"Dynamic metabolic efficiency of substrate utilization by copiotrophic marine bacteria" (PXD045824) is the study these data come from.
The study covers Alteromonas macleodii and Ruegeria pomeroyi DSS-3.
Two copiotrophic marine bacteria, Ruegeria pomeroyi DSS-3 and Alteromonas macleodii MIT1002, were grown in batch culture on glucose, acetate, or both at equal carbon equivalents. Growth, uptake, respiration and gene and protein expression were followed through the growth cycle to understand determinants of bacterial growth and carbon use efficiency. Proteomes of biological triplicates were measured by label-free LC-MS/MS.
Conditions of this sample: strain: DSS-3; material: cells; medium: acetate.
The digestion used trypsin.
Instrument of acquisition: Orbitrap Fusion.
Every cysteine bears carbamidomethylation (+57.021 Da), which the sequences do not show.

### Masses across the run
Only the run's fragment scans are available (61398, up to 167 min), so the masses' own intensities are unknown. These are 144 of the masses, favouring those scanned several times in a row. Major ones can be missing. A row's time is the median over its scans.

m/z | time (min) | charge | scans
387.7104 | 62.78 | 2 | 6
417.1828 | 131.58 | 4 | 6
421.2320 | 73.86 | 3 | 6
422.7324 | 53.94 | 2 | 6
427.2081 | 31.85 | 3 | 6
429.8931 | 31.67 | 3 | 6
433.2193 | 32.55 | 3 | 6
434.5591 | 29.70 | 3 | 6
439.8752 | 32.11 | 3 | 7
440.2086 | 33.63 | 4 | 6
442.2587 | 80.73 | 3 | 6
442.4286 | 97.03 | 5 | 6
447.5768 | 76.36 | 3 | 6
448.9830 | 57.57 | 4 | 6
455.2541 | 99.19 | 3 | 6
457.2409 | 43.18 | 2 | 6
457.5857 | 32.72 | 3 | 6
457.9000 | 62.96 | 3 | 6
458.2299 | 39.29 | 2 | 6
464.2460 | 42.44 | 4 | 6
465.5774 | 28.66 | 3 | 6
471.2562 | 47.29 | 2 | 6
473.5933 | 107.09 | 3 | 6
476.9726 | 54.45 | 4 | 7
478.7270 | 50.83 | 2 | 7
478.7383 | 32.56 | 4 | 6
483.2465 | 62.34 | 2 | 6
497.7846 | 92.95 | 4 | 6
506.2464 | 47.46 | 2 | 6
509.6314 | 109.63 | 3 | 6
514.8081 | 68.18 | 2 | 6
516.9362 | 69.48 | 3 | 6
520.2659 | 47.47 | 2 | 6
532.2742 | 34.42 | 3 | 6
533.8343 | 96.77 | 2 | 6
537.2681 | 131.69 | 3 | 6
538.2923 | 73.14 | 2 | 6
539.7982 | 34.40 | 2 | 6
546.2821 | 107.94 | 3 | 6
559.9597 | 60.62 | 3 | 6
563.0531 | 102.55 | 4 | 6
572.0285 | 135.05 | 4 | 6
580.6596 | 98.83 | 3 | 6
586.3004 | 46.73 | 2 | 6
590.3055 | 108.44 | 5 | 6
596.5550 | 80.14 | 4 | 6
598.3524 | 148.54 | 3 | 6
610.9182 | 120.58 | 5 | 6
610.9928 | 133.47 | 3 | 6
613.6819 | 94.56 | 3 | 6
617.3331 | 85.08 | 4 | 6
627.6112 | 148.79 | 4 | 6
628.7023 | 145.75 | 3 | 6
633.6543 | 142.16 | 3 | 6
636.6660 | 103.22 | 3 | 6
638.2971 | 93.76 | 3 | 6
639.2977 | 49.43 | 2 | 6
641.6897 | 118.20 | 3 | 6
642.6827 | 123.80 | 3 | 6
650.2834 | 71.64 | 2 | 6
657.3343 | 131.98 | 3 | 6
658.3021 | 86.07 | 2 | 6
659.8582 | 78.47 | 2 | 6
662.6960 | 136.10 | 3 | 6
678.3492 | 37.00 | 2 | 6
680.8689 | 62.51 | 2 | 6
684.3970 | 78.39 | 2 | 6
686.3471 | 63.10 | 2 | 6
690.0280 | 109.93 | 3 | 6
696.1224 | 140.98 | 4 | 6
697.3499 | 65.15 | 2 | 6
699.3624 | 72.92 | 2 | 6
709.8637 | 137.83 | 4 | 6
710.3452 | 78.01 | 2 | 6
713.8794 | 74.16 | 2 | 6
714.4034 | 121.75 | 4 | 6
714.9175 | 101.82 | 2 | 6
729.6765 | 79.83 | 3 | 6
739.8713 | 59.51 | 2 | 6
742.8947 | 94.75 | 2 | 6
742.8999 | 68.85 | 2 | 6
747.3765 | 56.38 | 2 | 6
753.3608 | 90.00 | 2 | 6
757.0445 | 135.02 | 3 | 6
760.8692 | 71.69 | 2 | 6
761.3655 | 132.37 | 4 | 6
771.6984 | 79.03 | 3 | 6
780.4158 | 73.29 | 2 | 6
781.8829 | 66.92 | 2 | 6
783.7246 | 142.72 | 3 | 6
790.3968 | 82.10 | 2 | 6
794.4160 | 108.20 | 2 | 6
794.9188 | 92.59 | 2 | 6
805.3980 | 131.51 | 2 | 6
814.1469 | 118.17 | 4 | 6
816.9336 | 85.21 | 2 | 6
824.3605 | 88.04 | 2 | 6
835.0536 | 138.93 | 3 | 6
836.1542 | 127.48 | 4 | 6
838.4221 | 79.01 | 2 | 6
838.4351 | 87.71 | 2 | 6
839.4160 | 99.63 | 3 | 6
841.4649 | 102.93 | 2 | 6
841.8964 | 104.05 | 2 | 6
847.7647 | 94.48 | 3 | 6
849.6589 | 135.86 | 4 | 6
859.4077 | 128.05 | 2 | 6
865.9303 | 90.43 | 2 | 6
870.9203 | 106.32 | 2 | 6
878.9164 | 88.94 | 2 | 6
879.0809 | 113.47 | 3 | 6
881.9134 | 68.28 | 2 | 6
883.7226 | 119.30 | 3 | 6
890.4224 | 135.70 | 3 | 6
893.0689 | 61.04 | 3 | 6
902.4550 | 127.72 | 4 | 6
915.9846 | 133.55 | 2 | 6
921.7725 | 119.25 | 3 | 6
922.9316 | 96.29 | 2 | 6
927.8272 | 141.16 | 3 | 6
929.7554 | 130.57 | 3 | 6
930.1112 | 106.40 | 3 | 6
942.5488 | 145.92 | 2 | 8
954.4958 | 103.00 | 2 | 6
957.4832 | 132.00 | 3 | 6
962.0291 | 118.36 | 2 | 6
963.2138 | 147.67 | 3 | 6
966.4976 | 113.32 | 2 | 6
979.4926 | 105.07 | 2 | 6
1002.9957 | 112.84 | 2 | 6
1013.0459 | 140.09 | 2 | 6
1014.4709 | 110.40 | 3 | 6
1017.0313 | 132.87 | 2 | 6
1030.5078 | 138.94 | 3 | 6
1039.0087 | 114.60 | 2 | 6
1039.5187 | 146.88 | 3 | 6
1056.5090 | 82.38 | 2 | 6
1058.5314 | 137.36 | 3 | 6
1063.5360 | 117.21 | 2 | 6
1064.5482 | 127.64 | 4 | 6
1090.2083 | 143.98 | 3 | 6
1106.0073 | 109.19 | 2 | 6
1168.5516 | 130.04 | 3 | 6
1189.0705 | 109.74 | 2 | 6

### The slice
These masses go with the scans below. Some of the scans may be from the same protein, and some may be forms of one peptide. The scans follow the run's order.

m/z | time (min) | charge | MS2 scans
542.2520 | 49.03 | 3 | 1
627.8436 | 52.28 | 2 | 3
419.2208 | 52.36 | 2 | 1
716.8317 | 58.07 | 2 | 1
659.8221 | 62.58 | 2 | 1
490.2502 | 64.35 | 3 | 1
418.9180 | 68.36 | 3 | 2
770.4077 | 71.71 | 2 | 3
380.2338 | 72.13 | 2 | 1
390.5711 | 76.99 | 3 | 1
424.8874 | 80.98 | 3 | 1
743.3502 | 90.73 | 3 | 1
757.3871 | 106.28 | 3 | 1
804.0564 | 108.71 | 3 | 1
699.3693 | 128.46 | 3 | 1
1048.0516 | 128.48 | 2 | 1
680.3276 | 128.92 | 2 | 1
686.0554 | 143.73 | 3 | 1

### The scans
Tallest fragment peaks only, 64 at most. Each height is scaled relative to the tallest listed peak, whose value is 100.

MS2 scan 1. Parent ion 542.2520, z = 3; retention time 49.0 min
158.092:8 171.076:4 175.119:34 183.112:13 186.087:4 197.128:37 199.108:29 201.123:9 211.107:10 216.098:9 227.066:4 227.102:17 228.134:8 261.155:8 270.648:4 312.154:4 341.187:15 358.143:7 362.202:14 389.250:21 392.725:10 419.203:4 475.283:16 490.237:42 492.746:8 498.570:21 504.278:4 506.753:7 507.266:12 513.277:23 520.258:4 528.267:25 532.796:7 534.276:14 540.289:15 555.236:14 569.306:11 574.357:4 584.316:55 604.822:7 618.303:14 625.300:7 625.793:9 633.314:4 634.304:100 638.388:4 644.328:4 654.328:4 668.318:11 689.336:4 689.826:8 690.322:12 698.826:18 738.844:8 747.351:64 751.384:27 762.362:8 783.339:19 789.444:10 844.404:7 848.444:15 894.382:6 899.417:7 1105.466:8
Proposed sequence: MPEPDRHEEDLTR
Estimated confidence: 0.99
Alternative assignments: none
Assignments:
y1-17 158.092
y1 175.119
b3 358.143
y3 389.250
y12^3 498.570
y4 504.278
y8^2 528.267
y10-18^2 625.300
y10-17^2 625.793
y5 633.314
y10^2 634.304
y11-18^2 689.826
y11-18^2 13C 690.322
y11^2 698.826
y12-17^2 738.844
y12^2 747.351
y6 762.362
y7 899.417
Further peaks fit a co-eluting peptide: RLQDAPPPPNPGGGPR, 3+, precursor 542.62. Ions: b4 513.277, y6 540.289, b5 584.316, y7 654.328, y8 751.384

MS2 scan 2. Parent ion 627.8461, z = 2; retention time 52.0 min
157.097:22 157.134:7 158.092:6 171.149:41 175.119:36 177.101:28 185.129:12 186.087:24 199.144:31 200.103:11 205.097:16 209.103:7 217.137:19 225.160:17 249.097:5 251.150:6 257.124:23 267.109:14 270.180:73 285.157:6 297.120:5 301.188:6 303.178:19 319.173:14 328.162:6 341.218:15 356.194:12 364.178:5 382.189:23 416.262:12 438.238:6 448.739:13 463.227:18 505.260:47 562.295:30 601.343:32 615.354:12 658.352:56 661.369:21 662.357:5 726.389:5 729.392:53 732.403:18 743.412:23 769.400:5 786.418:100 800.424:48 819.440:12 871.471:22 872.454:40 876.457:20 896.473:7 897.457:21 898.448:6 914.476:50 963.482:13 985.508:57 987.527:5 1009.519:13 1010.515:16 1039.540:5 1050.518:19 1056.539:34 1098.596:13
Proposed sequence: GVLAQGQGQIQR
Estimated confidence: 0.99
Alternative assignments: none
Assignments:
b2 157.097
y1-17 158.092
y1 175.119
int(AQG) 257.124
b3 270.180
y2 303.178
b4 341.218
y3 416.262
y5 601.343
y6 729.392
y7-17 769.400
y7 786.418
y8-17 897.457
y8 914.476
y9 985.508
y10 1098.596
Further peaks fit a co-eluting peptide: MIHEQNGVLGR, 2+, precursor 627.32. Ions: b3 382.189, y6 615.354, y7 743.412, y8 872.454, y9 1009.519

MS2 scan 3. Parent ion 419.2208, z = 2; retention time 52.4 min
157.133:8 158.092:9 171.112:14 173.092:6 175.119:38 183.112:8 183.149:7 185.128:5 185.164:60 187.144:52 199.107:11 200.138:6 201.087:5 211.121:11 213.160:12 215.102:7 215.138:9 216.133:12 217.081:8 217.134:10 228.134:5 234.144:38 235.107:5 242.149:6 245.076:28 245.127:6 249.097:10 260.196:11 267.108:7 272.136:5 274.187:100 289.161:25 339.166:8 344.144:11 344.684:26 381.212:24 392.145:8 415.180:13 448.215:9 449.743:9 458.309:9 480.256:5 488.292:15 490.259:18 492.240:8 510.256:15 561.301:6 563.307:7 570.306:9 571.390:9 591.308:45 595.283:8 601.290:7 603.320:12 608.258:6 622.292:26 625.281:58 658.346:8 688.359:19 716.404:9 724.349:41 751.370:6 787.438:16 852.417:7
Proposed sequence: IVDEFSK
Estimated confidence: 0.99
Alternative assignments: none
Assignments:
a2 185.164
b2 213.160
y2-18 216.133
y2 234.144
int(VDE) 344.144
y3 381.212
int(DEF) 392.145
y4-18 492.240
y4 510.256
y5-17 608.258
y5 625.281
y6 724.349

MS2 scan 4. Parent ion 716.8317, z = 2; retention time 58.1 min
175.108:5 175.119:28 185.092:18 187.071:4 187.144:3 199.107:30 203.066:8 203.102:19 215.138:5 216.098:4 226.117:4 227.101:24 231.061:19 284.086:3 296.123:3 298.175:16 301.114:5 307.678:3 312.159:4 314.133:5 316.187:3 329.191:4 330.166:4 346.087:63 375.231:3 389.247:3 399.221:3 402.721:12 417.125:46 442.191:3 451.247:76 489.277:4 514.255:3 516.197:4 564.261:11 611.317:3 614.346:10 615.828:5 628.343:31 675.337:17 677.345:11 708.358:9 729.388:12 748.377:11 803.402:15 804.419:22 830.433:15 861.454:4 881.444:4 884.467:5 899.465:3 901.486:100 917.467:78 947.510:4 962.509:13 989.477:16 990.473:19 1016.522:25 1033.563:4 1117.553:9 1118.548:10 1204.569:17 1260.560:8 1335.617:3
Proposed sequence: DDDAVSTTPQLDR
Estimated confidence: 0.99
Alternative assignments: none
Assignments:
y1 175.119
a2 203.066
b2 231.061
b3 346.087
b4 417.125
y4-17 514.255
b5 516.197
y5-17 611.317
y5 628.343
y6 729.388
y7 830.433
y8-18 899.465
y8 917.467
y9 1016.522

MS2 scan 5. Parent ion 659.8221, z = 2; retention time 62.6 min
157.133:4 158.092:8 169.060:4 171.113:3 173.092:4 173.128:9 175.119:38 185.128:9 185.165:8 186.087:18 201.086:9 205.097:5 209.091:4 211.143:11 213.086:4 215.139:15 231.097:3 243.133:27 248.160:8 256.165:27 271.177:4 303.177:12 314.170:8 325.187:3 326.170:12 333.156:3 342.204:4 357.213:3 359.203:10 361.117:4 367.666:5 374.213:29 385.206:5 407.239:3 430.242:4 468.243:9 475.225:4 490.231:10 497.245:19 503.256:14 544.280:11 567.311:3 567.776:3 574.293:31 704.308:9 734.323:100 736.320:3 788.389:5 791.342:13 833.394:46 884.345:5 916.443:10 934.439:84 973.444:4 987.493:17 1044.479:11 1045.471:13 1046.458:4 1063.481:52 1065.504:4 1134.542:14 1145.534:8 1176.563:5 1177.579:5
Proposed sequence: AALETVCAEAGAR
Estimated confidence: 0.99
Alternative assignments: none
Assignments:
int(AL-28) 157.133
y1-17 158.092
int(AE-28) 173.092
y1 175.119
int(AL) 185.128
int(AE) 201.086
int(ET-18) 213.086
int(LE-28) 215.139
int(ET) 231.097
int(LE) 243.133
b3 256.165
y3 303.177
int(ALE) 314.170
a4 357.213
int(CAE) 361.117
y7^2 367.666
y4 374.213
b4 385.206
b5-18 468.243
y5 503.256
b6-18 567.311
y6 574.293
y7 734.323
y8 833.394
y9 934.439
y10-18 1045.471
y10-17 1046.458
y10 1063.481
y11 1176.563

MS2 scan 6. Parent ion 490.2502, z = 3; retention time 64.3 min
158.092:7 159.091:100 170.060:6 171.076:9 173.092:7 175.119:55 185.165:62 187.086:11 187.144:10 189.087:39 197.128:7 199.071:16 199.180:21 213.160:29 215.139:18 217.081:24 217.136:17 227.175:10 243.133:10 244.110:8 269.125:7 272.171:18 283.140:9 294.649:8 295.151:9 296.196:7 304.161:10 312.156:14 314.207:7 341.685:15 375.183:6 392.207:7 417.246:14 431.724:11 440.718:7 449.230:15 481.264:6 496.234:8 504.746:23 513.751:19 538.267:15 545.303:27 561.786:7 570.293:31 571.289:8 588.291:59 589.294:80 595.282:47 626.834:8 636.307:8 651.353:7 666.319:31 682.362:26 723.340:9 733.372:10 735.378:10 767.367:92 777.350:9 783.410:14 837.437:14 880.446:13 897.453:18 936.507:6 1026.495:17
Proposed sequence: DTLLENTHQIER
Estimated confidence: 0.99
Alternative assignments: none
Assignments:
y1-17 158.092
y1 175.119
a2 189.087
b2-18 199.071
b2 217.081
y2 304.161
b3-18 312.156
y5^2 341.685
y6^2 392.207
y3 417.246
y7-17^2 440.718
y7^2 449.230
y8-18^2 504.746
y8^2 513.751
y4 545.303
y9^2 570.293
y10^2 626.834
y5 682.362
y6 783.410
y7 897.453
y8 1026.495

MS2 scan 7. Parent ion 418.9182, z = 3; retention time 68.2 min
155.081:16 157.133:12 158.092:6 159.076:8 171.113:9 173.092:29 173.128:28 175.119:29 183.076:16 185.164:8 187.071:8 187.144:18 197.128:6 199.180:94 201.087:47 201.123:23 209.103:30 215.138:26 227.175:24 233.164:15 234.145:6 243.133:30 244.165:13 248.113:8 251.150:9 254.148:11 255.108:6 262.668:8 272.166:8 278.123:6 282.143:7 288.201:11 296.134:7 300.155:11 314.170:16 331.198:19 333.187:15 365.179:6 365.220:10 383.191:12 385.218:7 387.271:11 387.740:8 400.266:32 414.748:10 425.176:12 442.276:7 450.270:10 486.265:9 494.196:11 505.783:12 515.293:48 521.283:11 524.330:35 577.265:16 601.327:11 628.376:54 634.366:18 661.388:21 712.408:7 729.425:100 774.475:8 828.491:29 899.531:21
Proposed sequence: LIEAVTLDRPK
Estimated confidence: 0.99
Alternative assignments: none
Assignments:
a2 199.180
b2 227.175
y2 244.165
int(EAV-18) 282.143
int(EAV) 300.155
int(IEA) 314.170
y6^2 365.220
int(LDR) 385.218
y3 400.266
y7^2 414.748
y8^2 450.270
int(TLDR) 486.265
y9-18^2 505.783
y4 515.293
y5 628.376
y6 729.425
y7 828.491
y8 899.531
Further peaks fit a co-eluting peptide: HASESSDALLHHVIR, 4+, precursor 418.72. Ions: y1 175.119, b2 209.103, y2 288.201, b3 296.134, y3 387.271, b4 425.176, y4 524.330, y5 661.388, y6 774.475

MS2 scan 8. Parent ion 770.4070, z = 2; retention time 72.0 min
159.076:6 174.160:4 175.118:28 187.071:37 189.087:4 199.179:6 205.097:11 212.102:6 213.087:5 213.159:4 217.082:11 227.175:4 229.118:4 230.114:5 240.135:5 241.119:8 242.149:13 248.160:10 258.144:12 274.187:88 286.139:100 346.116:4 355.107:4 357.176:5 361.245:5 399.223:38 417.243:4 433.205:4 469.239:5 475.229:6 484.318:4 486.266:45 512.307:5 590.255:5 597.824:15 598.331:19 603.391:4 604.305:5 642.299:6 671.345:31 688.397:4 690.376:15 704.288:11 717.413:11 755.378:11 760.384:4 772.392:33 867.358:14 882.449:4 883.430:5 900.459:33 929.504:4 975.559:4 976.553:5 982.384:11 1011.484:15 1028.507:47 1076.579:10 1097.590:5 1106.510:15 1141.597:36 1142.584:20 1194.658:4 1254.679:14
Proposed sequence: DAVLLQQTGQPDVR
Estimated confidence: 0.99
Alternative assignments: none
Assignments:
a2 159.076
y1 175.118
b2 187.071
int(LL-28) 199.179
int(QT-18) 212.102
int(PD) 213.087
int(VL) 213.159
int(LL) 227.175
int(QT) 230.114
int(LQ) 242.149
a3 258.144
y2 274.187
b3 286.139
b4 399.223
y4-17 469.239
y4 486.266
b5 512.307
y6 671.345
y7 772.392
y8-18 882.449
y8-17 883.430
y8 900.459
y9-17 1011.484
y9 1028.507
y10 1141.597
y11 1254.679
Further peaks fit a co-eluting peptide: HNGVAYLCGQVGSGDSVAEQTR, 3+, precursor 769.03. Ions: y5 604.305, b6 642.299, b7 755.378, y11 1106.510

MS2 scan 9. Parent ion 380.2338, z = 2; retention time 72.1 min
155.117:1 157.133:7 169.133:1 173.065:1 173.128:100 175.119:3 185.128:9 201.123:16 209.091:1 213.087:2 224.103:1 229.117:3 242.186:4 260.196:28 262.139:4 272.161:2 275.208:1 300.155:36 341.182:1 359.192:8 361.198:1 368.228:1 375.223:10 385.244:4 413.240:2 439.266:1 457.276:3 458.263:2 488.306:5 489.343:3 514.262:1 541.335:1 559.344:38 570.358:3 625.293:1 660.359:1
Proposed sequence: SIALDLK
Estimated confidence: 0.98
Alternative assignments: none
Assignments:
int(IA-28) 157.133
a2 173.128
int(IA) 185.128
b2 201.123
int(LD) 229.117
y2-18 242.186
y2 260.196
b3 272.161
int(ALD) 300.155
y3 375.223
b4 385.244
int(IALD) 413.240
y4 488.306
y5-18 541.335
y5 559.344
Further peaks fit a co-eluting peptide: KGISALIVPDK, 3+, precursor 380.90. Ions: y2 262.139, y3 359.192, b5 457.276, y4 458.263, b6 570.358

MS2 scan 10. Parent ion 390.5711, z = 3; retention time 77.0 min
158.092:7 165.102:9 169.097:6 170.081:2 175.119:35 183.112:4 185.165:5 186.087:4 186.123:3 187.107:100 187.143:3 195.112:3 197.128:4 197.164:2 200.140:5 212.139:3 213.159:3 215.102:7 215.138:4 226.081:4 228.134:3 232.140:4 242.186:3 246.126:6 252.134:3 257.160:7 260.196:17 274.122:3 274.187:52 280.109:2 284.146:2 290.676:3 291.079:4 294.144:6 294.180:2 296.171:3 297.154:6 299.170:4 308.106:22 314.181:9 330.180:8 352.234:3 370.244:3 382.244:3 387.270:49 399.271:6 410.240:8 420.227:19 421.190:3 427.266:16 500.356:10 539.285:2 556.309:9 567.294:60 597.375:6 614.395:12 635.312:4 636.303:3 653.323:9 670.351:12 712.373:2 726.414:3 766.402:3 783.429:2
Proposed sequence: KGQLENLLVR
Estimated confidence: 0.99
Alternative assignments: none
Assignments:
y1-17 158.092
b2-17 169.097
y1 175.119
int(LV-28) 185.165
int(GQ) 186.087
b2 186.123
int(NL-28) 200.140
int(LV) 213.159
int(NL) 228.134
y2-17 257.160
y2 274.187
b3-18 296.171
b3-17 297.154
int(GQL) 299.170
b3 314.181
y3-17 370.244
y3 387.270
a4 399.271
b4-17 410.240
b4 427.266
y4 500.356
b5-17 539.285
b5 556.309
y5-17 597.375
y5 614.395
b6-17 653.323
b6 670.351
y6-17 726.414
b7-17 766.402
b7 783.429

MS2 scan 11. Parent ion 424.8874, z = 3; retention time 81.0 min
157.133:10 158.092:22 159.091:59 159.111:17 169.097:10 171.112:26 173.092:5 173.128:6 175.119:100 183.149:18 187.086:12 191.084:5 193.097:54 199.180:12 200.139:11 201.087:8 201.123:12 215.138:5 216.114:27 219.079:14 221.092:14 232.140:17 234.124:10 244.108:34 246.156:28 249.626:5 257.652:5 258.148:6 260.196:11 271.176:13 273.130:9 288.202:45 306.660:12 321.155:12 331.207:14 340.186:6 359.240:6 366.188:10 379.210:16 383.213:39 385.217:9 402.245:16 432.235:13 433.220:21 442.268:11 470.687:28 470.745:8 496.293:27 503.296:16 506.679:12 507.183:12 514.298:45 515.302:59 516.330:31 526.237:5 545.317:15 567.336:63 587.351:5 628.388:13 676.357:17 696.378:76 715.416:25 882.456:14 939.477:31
Proposed sequence: LGYGWEALHAR
Estimated confidence: 0.99
Alternative assignments: none
Assignments:
y1-17 158.092
immonium W 159.091
b2 171.112
y1 175.119
y2 246.156
y3-17 366.188
y3 383.213
y7-17^2 433.220
y4 496.293
y5 567.336
y6 696.378
y7 882.456
y8 939.477

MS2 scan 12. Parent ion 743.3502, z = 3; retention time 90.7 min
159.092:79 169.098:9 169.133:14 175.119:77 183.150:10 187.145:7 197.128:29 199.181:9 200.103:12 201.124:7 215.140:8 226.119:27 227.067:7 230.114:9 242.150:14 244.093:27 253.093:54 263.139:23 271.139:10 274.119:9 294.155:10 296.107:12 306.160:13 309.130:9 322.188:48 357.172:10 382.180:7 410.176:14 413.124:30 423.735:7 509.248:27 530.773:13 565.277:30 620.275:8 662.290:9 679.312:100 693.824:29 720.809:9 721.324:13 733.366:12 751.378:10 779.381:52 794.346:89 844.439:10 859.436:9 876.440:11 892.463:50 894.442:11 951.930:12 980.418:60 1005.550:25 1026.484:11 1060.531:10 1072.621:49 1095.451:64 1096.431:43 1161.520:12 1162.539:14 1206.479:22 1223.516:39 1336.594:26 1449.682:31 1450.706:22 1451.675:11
Proposed sequence: AAQTNGHVIIQDWDNNEFR
Estimated confidence: 0.99
Alternative assignments: none
Assignments:
immonium W 159.092
y1 175.119
int(AQ) 200.103
y3^2 226.119
int(QT) 230.114
int(IQ) 242.150
int(QD) 244.093
b3 271.139
int(GHV) 294.155
int(NGH) 309.130
y2 322.188
int(TNGH) 410.176
y4 565.277
y5 679.312
b8 779.381
y6 794.346
b9 892.463
y7 980.418
b10 1005.550
y8 1095.451
y9-17 1206.479
y9 1223.516
y10 1336.594
y11 1449.682

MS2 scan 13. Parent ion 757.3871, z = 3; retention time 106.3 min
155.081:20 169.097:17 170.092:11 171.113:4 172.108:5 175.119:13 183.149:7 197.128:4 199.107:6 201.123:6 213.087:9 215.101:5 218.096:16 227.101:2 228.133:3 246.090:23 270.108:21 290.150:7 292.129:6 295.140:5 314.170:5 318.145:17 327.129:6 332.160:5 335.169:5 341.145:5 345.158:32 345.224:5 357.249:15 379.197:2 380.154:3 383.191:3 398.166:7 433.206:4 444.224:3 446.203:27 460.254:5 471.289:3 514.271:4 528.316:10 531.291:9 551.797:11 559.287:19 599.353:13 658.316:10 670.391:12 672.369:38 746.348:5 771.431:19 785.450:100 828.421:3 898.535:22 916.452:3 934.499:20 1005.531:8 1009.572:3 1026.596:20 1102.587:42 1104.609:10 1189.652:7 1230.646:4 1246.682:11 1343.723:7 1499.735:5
Proposed sequence: NMVVDVLGPDGAPAYTAAGNPIK
Estimated confidence: 0.99
Alternative assignments: none
Assignments:
a2 218.096
b2 246.090
int(GPD) 270.108
int(VVD) 314.170
int(GPDG) 327.129
int(PAY) 332.160
int(PDGA) 341.145
b3 345.158
y3 357.249
int(LGPD) 383.191
int(PAYT) 433.206
b4 444.224
y4 471.289
y5 528.316
y11^2 551.797
y6 599.353
b6 658.316
y7 670.391
y8 771.431
b8 828.421
y9 934.499
y10 1005.531
y11 1102.587
y13 1230.646
b15 1499.735

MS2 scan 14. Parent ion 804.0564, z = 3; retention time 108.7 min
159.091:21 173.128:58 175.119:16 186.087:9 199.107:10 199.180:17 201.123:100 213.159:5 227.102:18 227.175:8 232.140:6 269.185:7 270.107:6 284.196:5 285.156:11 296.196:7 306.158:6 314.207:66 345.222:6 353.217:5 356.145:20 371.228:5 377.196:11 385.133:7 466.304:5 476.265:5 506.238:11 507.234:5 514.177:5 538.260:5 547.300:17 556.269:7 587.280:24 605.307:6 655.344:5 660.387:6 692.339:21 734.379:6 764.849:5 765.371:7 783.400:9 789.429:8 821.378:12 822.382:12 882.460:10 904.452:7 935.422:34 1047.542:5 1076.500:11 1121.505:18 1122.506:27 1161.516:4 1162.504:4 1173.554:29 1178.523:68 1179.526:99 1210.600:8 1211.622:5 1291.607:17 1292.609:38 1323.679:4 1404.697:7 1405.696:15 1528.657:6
Proposed sequence: VGGGDLGVQVPEEPGDDEIAMLGR
Estimated confidence: 0.99
Alternative assignments: none
Assignments:
y1 175.119
y2 232.140
y3 345.222
y4 476.265
b7-18 538.260
y5 547.300
b7 556.269
y11^2 587.280
b8 655.344
y6 660.387
y14^2 764.849
b9 783.400
y7 789.429
b10 882.460
y8 904.452
y10 1076.500
y11 1173.554
Further peaks fit a co-eluting peptide: TVLLGWNESVEAMR, 2+, precursor 802.91. Ions: b2 201.123, y2 306.158, b3 314.207, y3 377.196, y4 506.238, y5 605.307, y6 692.339, y7 821.378, y8 935.422, y9 1121.505, y10 1178.523, y11 1291.607, y12 1404.697

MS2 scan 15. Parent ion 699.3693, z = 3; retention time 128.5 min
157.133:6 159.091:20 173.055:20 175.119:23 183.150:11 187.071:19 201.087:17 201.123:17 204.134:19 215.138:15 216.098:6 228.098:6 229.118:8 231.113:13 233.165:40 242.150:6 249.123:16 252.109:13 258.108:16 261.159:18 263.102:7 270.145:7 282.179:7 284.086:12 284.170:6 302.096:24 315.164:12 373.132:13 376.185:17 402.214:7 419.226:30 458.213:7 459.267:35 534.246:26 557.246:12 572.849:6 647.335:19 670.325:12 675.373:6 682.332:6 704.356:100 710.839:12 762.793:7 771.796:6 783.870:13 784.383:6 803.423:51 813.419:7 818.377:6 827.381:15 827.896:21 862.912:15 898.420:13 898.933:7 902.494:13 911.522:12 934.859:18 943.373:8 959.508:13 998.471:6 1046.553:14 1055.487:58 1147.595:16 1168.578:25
Proposed sequence: LFDSVLSSVTSGVVGLDSQGK picked at isotope +1
Estimated confidence: 0.99
Alternative assignments: none
Assignments:
y2 204.134
a2 233.165
b2 261.159
y3-17 315.164
b3 376.185
y8^2 402.214
y4 419.226
y5 534.246
y6 647.335
b6 675.373
y7 704.356
y8 803.423
y9 902.494
y10 959.508
y11 1046.553
y12 1147.595

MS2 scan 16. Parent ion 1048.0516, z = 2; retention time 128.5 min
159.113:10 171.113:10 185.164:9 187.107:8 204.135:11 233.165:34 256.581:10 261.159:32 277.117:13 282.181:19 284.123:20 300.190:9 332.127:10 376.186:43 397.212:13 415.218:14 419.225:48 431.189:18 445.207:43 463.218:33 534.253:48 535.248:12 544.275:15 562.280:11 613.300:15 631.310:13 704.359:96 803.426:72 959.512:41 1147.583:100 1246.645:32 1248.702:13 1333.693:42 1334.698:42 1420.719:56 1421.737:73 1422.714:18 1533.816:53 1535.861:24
Proposed sequence: LFDSVLSSVTSGVVGLDSQGK
Estimated confidence: 0.99
Alternative assignments: none
Assignments:
int(GL) 171.113
y2-17 187.107
y2 204.135
a2 233.165
b2 261.159
int(SVL-18) 282.181
int(SVL) 300.190
b3 376.186
int(DSVL) 415.218
y4 419.225
b4-18 445.207
b4 463.218
y5 534.253
b5-18 544.275
b5 562.280
y7 704.359
y8 803.426
y10 959.512
y12 1147.583
y13 1246.645
y14 1333.693
y14 13C 1334.698
y15 1420.719
y16 1533.816

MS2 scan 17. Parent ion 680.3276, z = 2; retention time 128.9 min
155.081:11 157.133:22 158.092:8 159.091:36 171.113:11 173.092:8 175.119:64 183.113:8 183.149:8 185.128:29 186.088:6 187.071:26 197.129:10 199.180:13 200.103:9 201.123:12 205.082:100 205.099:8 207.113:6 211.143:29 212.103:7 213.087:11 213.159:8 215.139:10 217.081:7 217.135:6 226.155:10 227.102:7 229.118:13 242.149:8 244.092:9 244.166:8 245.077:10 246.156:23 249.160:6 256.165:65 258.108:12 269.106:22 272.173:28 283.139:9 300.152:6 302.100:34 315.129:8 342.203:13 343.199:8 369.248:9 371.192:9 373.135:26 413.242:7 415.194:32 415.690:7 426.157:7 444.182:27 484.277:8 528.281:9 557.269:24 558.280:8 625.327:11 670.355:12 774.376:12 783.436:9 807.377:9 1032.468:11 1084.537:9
Proposed sequence: AAILDWLDEGAAD
Estimated confidence: 0.99
Alternative assignments: none
Assignments:
immonium W 159.091
y2-18 187.071
int(GAA) 200.103
y2 205.082
b3 256.165
y3-18 258.108
int(DEG) 302.100
y4-18 315.129
int(ILD) 342.203
b4 369.248
int(DEGA) 373.135
int(AILD) 413.242
int(LDW) 415.194
b5 484.277
int(ILDW) 528.281
b6 670.355
b7 783.436
b10 1084.537

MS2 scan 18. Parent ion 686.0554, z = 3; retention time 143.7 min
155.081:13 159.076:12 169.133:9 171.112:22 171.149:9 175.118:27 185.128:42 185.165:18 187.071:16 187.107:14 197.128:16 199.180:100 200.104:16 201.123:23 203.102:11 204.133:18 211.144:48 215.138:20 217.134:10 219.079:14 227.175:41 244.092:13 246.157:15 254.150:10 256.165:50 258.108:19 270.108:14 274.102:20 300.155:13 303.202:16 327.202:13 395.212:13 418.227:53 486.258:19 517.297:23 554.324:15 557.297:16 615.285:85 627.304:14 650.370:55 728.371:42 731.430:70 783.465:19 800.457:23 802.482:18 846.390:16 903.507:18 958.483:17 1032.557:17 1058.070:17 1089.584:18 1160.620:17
Proposed sequence: LISDAVLALAGETATLVDVGK
Estimated confidence: 0.99
Alternative assignments: none
Assignments:
y2-17 187.107
a2 199.180
y2 204.133
b2 227.175
int(ALA) 256.165
int(AGE) 258.108
int(SDA) 274.102
y3 303.202
y4 418.227
y5 517.297
y7 731.430
b8 783.465
y8 802.482
y9 903.507
y10 1032.557
y11 1089.584
y12 1160.620

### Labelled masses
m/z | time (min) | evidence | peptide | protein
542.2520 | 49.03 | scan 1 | MPEPDRHEEDLTR | ntrY
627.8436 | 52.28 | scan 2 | GVLAQGQGQIQR | ntrY
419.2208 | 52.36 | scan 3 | IVDEFSK | ntrY
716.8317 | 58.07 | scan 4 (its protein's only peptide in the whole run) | DDDAVSTTPQLDR | Polysaccharide deacetylase (Q5LVZ4) (rests on one peptide)
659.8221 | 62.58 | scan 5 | AALETVCAEAGAR | tsaD
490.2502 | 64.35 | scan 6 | DTLLENTHQIER | ntrY
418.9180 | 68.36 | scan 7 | LIEAVTLDRPK | CaiB/BaiF family protein (Q5LRT4)
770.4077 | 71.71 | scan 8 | DAVLLQQTGQPDVR | ntrY
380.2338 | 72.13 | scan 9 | SIALDLK | CaiB/BaiF family protein (Q5LRT4)
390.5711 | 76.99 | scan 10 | KGQLENLLVR | ntrY
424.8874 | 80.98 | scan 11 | LGYGWEALHAR | CaiB/BaiF family protein (Q5LRT4)
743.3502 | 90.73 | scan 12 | AAQTNGHVIIQDWDNNEFR | ntrY
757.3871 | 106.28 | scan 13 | NMVVDVLGPDGAPAYTAAGNPIK | CaiB/BaiF family protein (Q5LRT4)
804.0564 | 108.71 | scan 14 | VGGGDLGVQVPEEPGDDEIAMLGR | ntrY
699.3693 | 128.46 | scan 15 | LFDSVLSSVTSGVVGLDSQGK picked at isotope +1 | ntrY
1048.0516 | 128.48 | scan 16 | LFDSVLSSVTSGVVGLDSQGK | ntrY
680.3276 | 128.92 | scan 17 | AAILDWLDEGAAD | CaiB/BaiF family protein (Q5LRT4)
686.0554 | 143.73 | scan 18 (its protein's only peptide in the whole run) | LISDAVLALAGETATLVDVGK | cobA-1 (rests on one peptide)

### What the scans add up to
- Scans 1, 2, 3, 6, 8, 10, 12, 14, 15 and 16: 9 peptides of histidine kinase (ntrY, Q5LRN9). These scans cover residues 184-195, 231-249, 340-363, 377-388, 392-412, 466-475, 566-572, 576-588 and 592-605 of its 761 residues.
- Scans 7, 9, 11, 13 and 17: 5 peptides of CaiB/BaiF family protein (SPO2040, Q5LRT4). These scans cover residues 68-74, 104-114, 287-297, 330-352 and 373-385 of its 385 residues.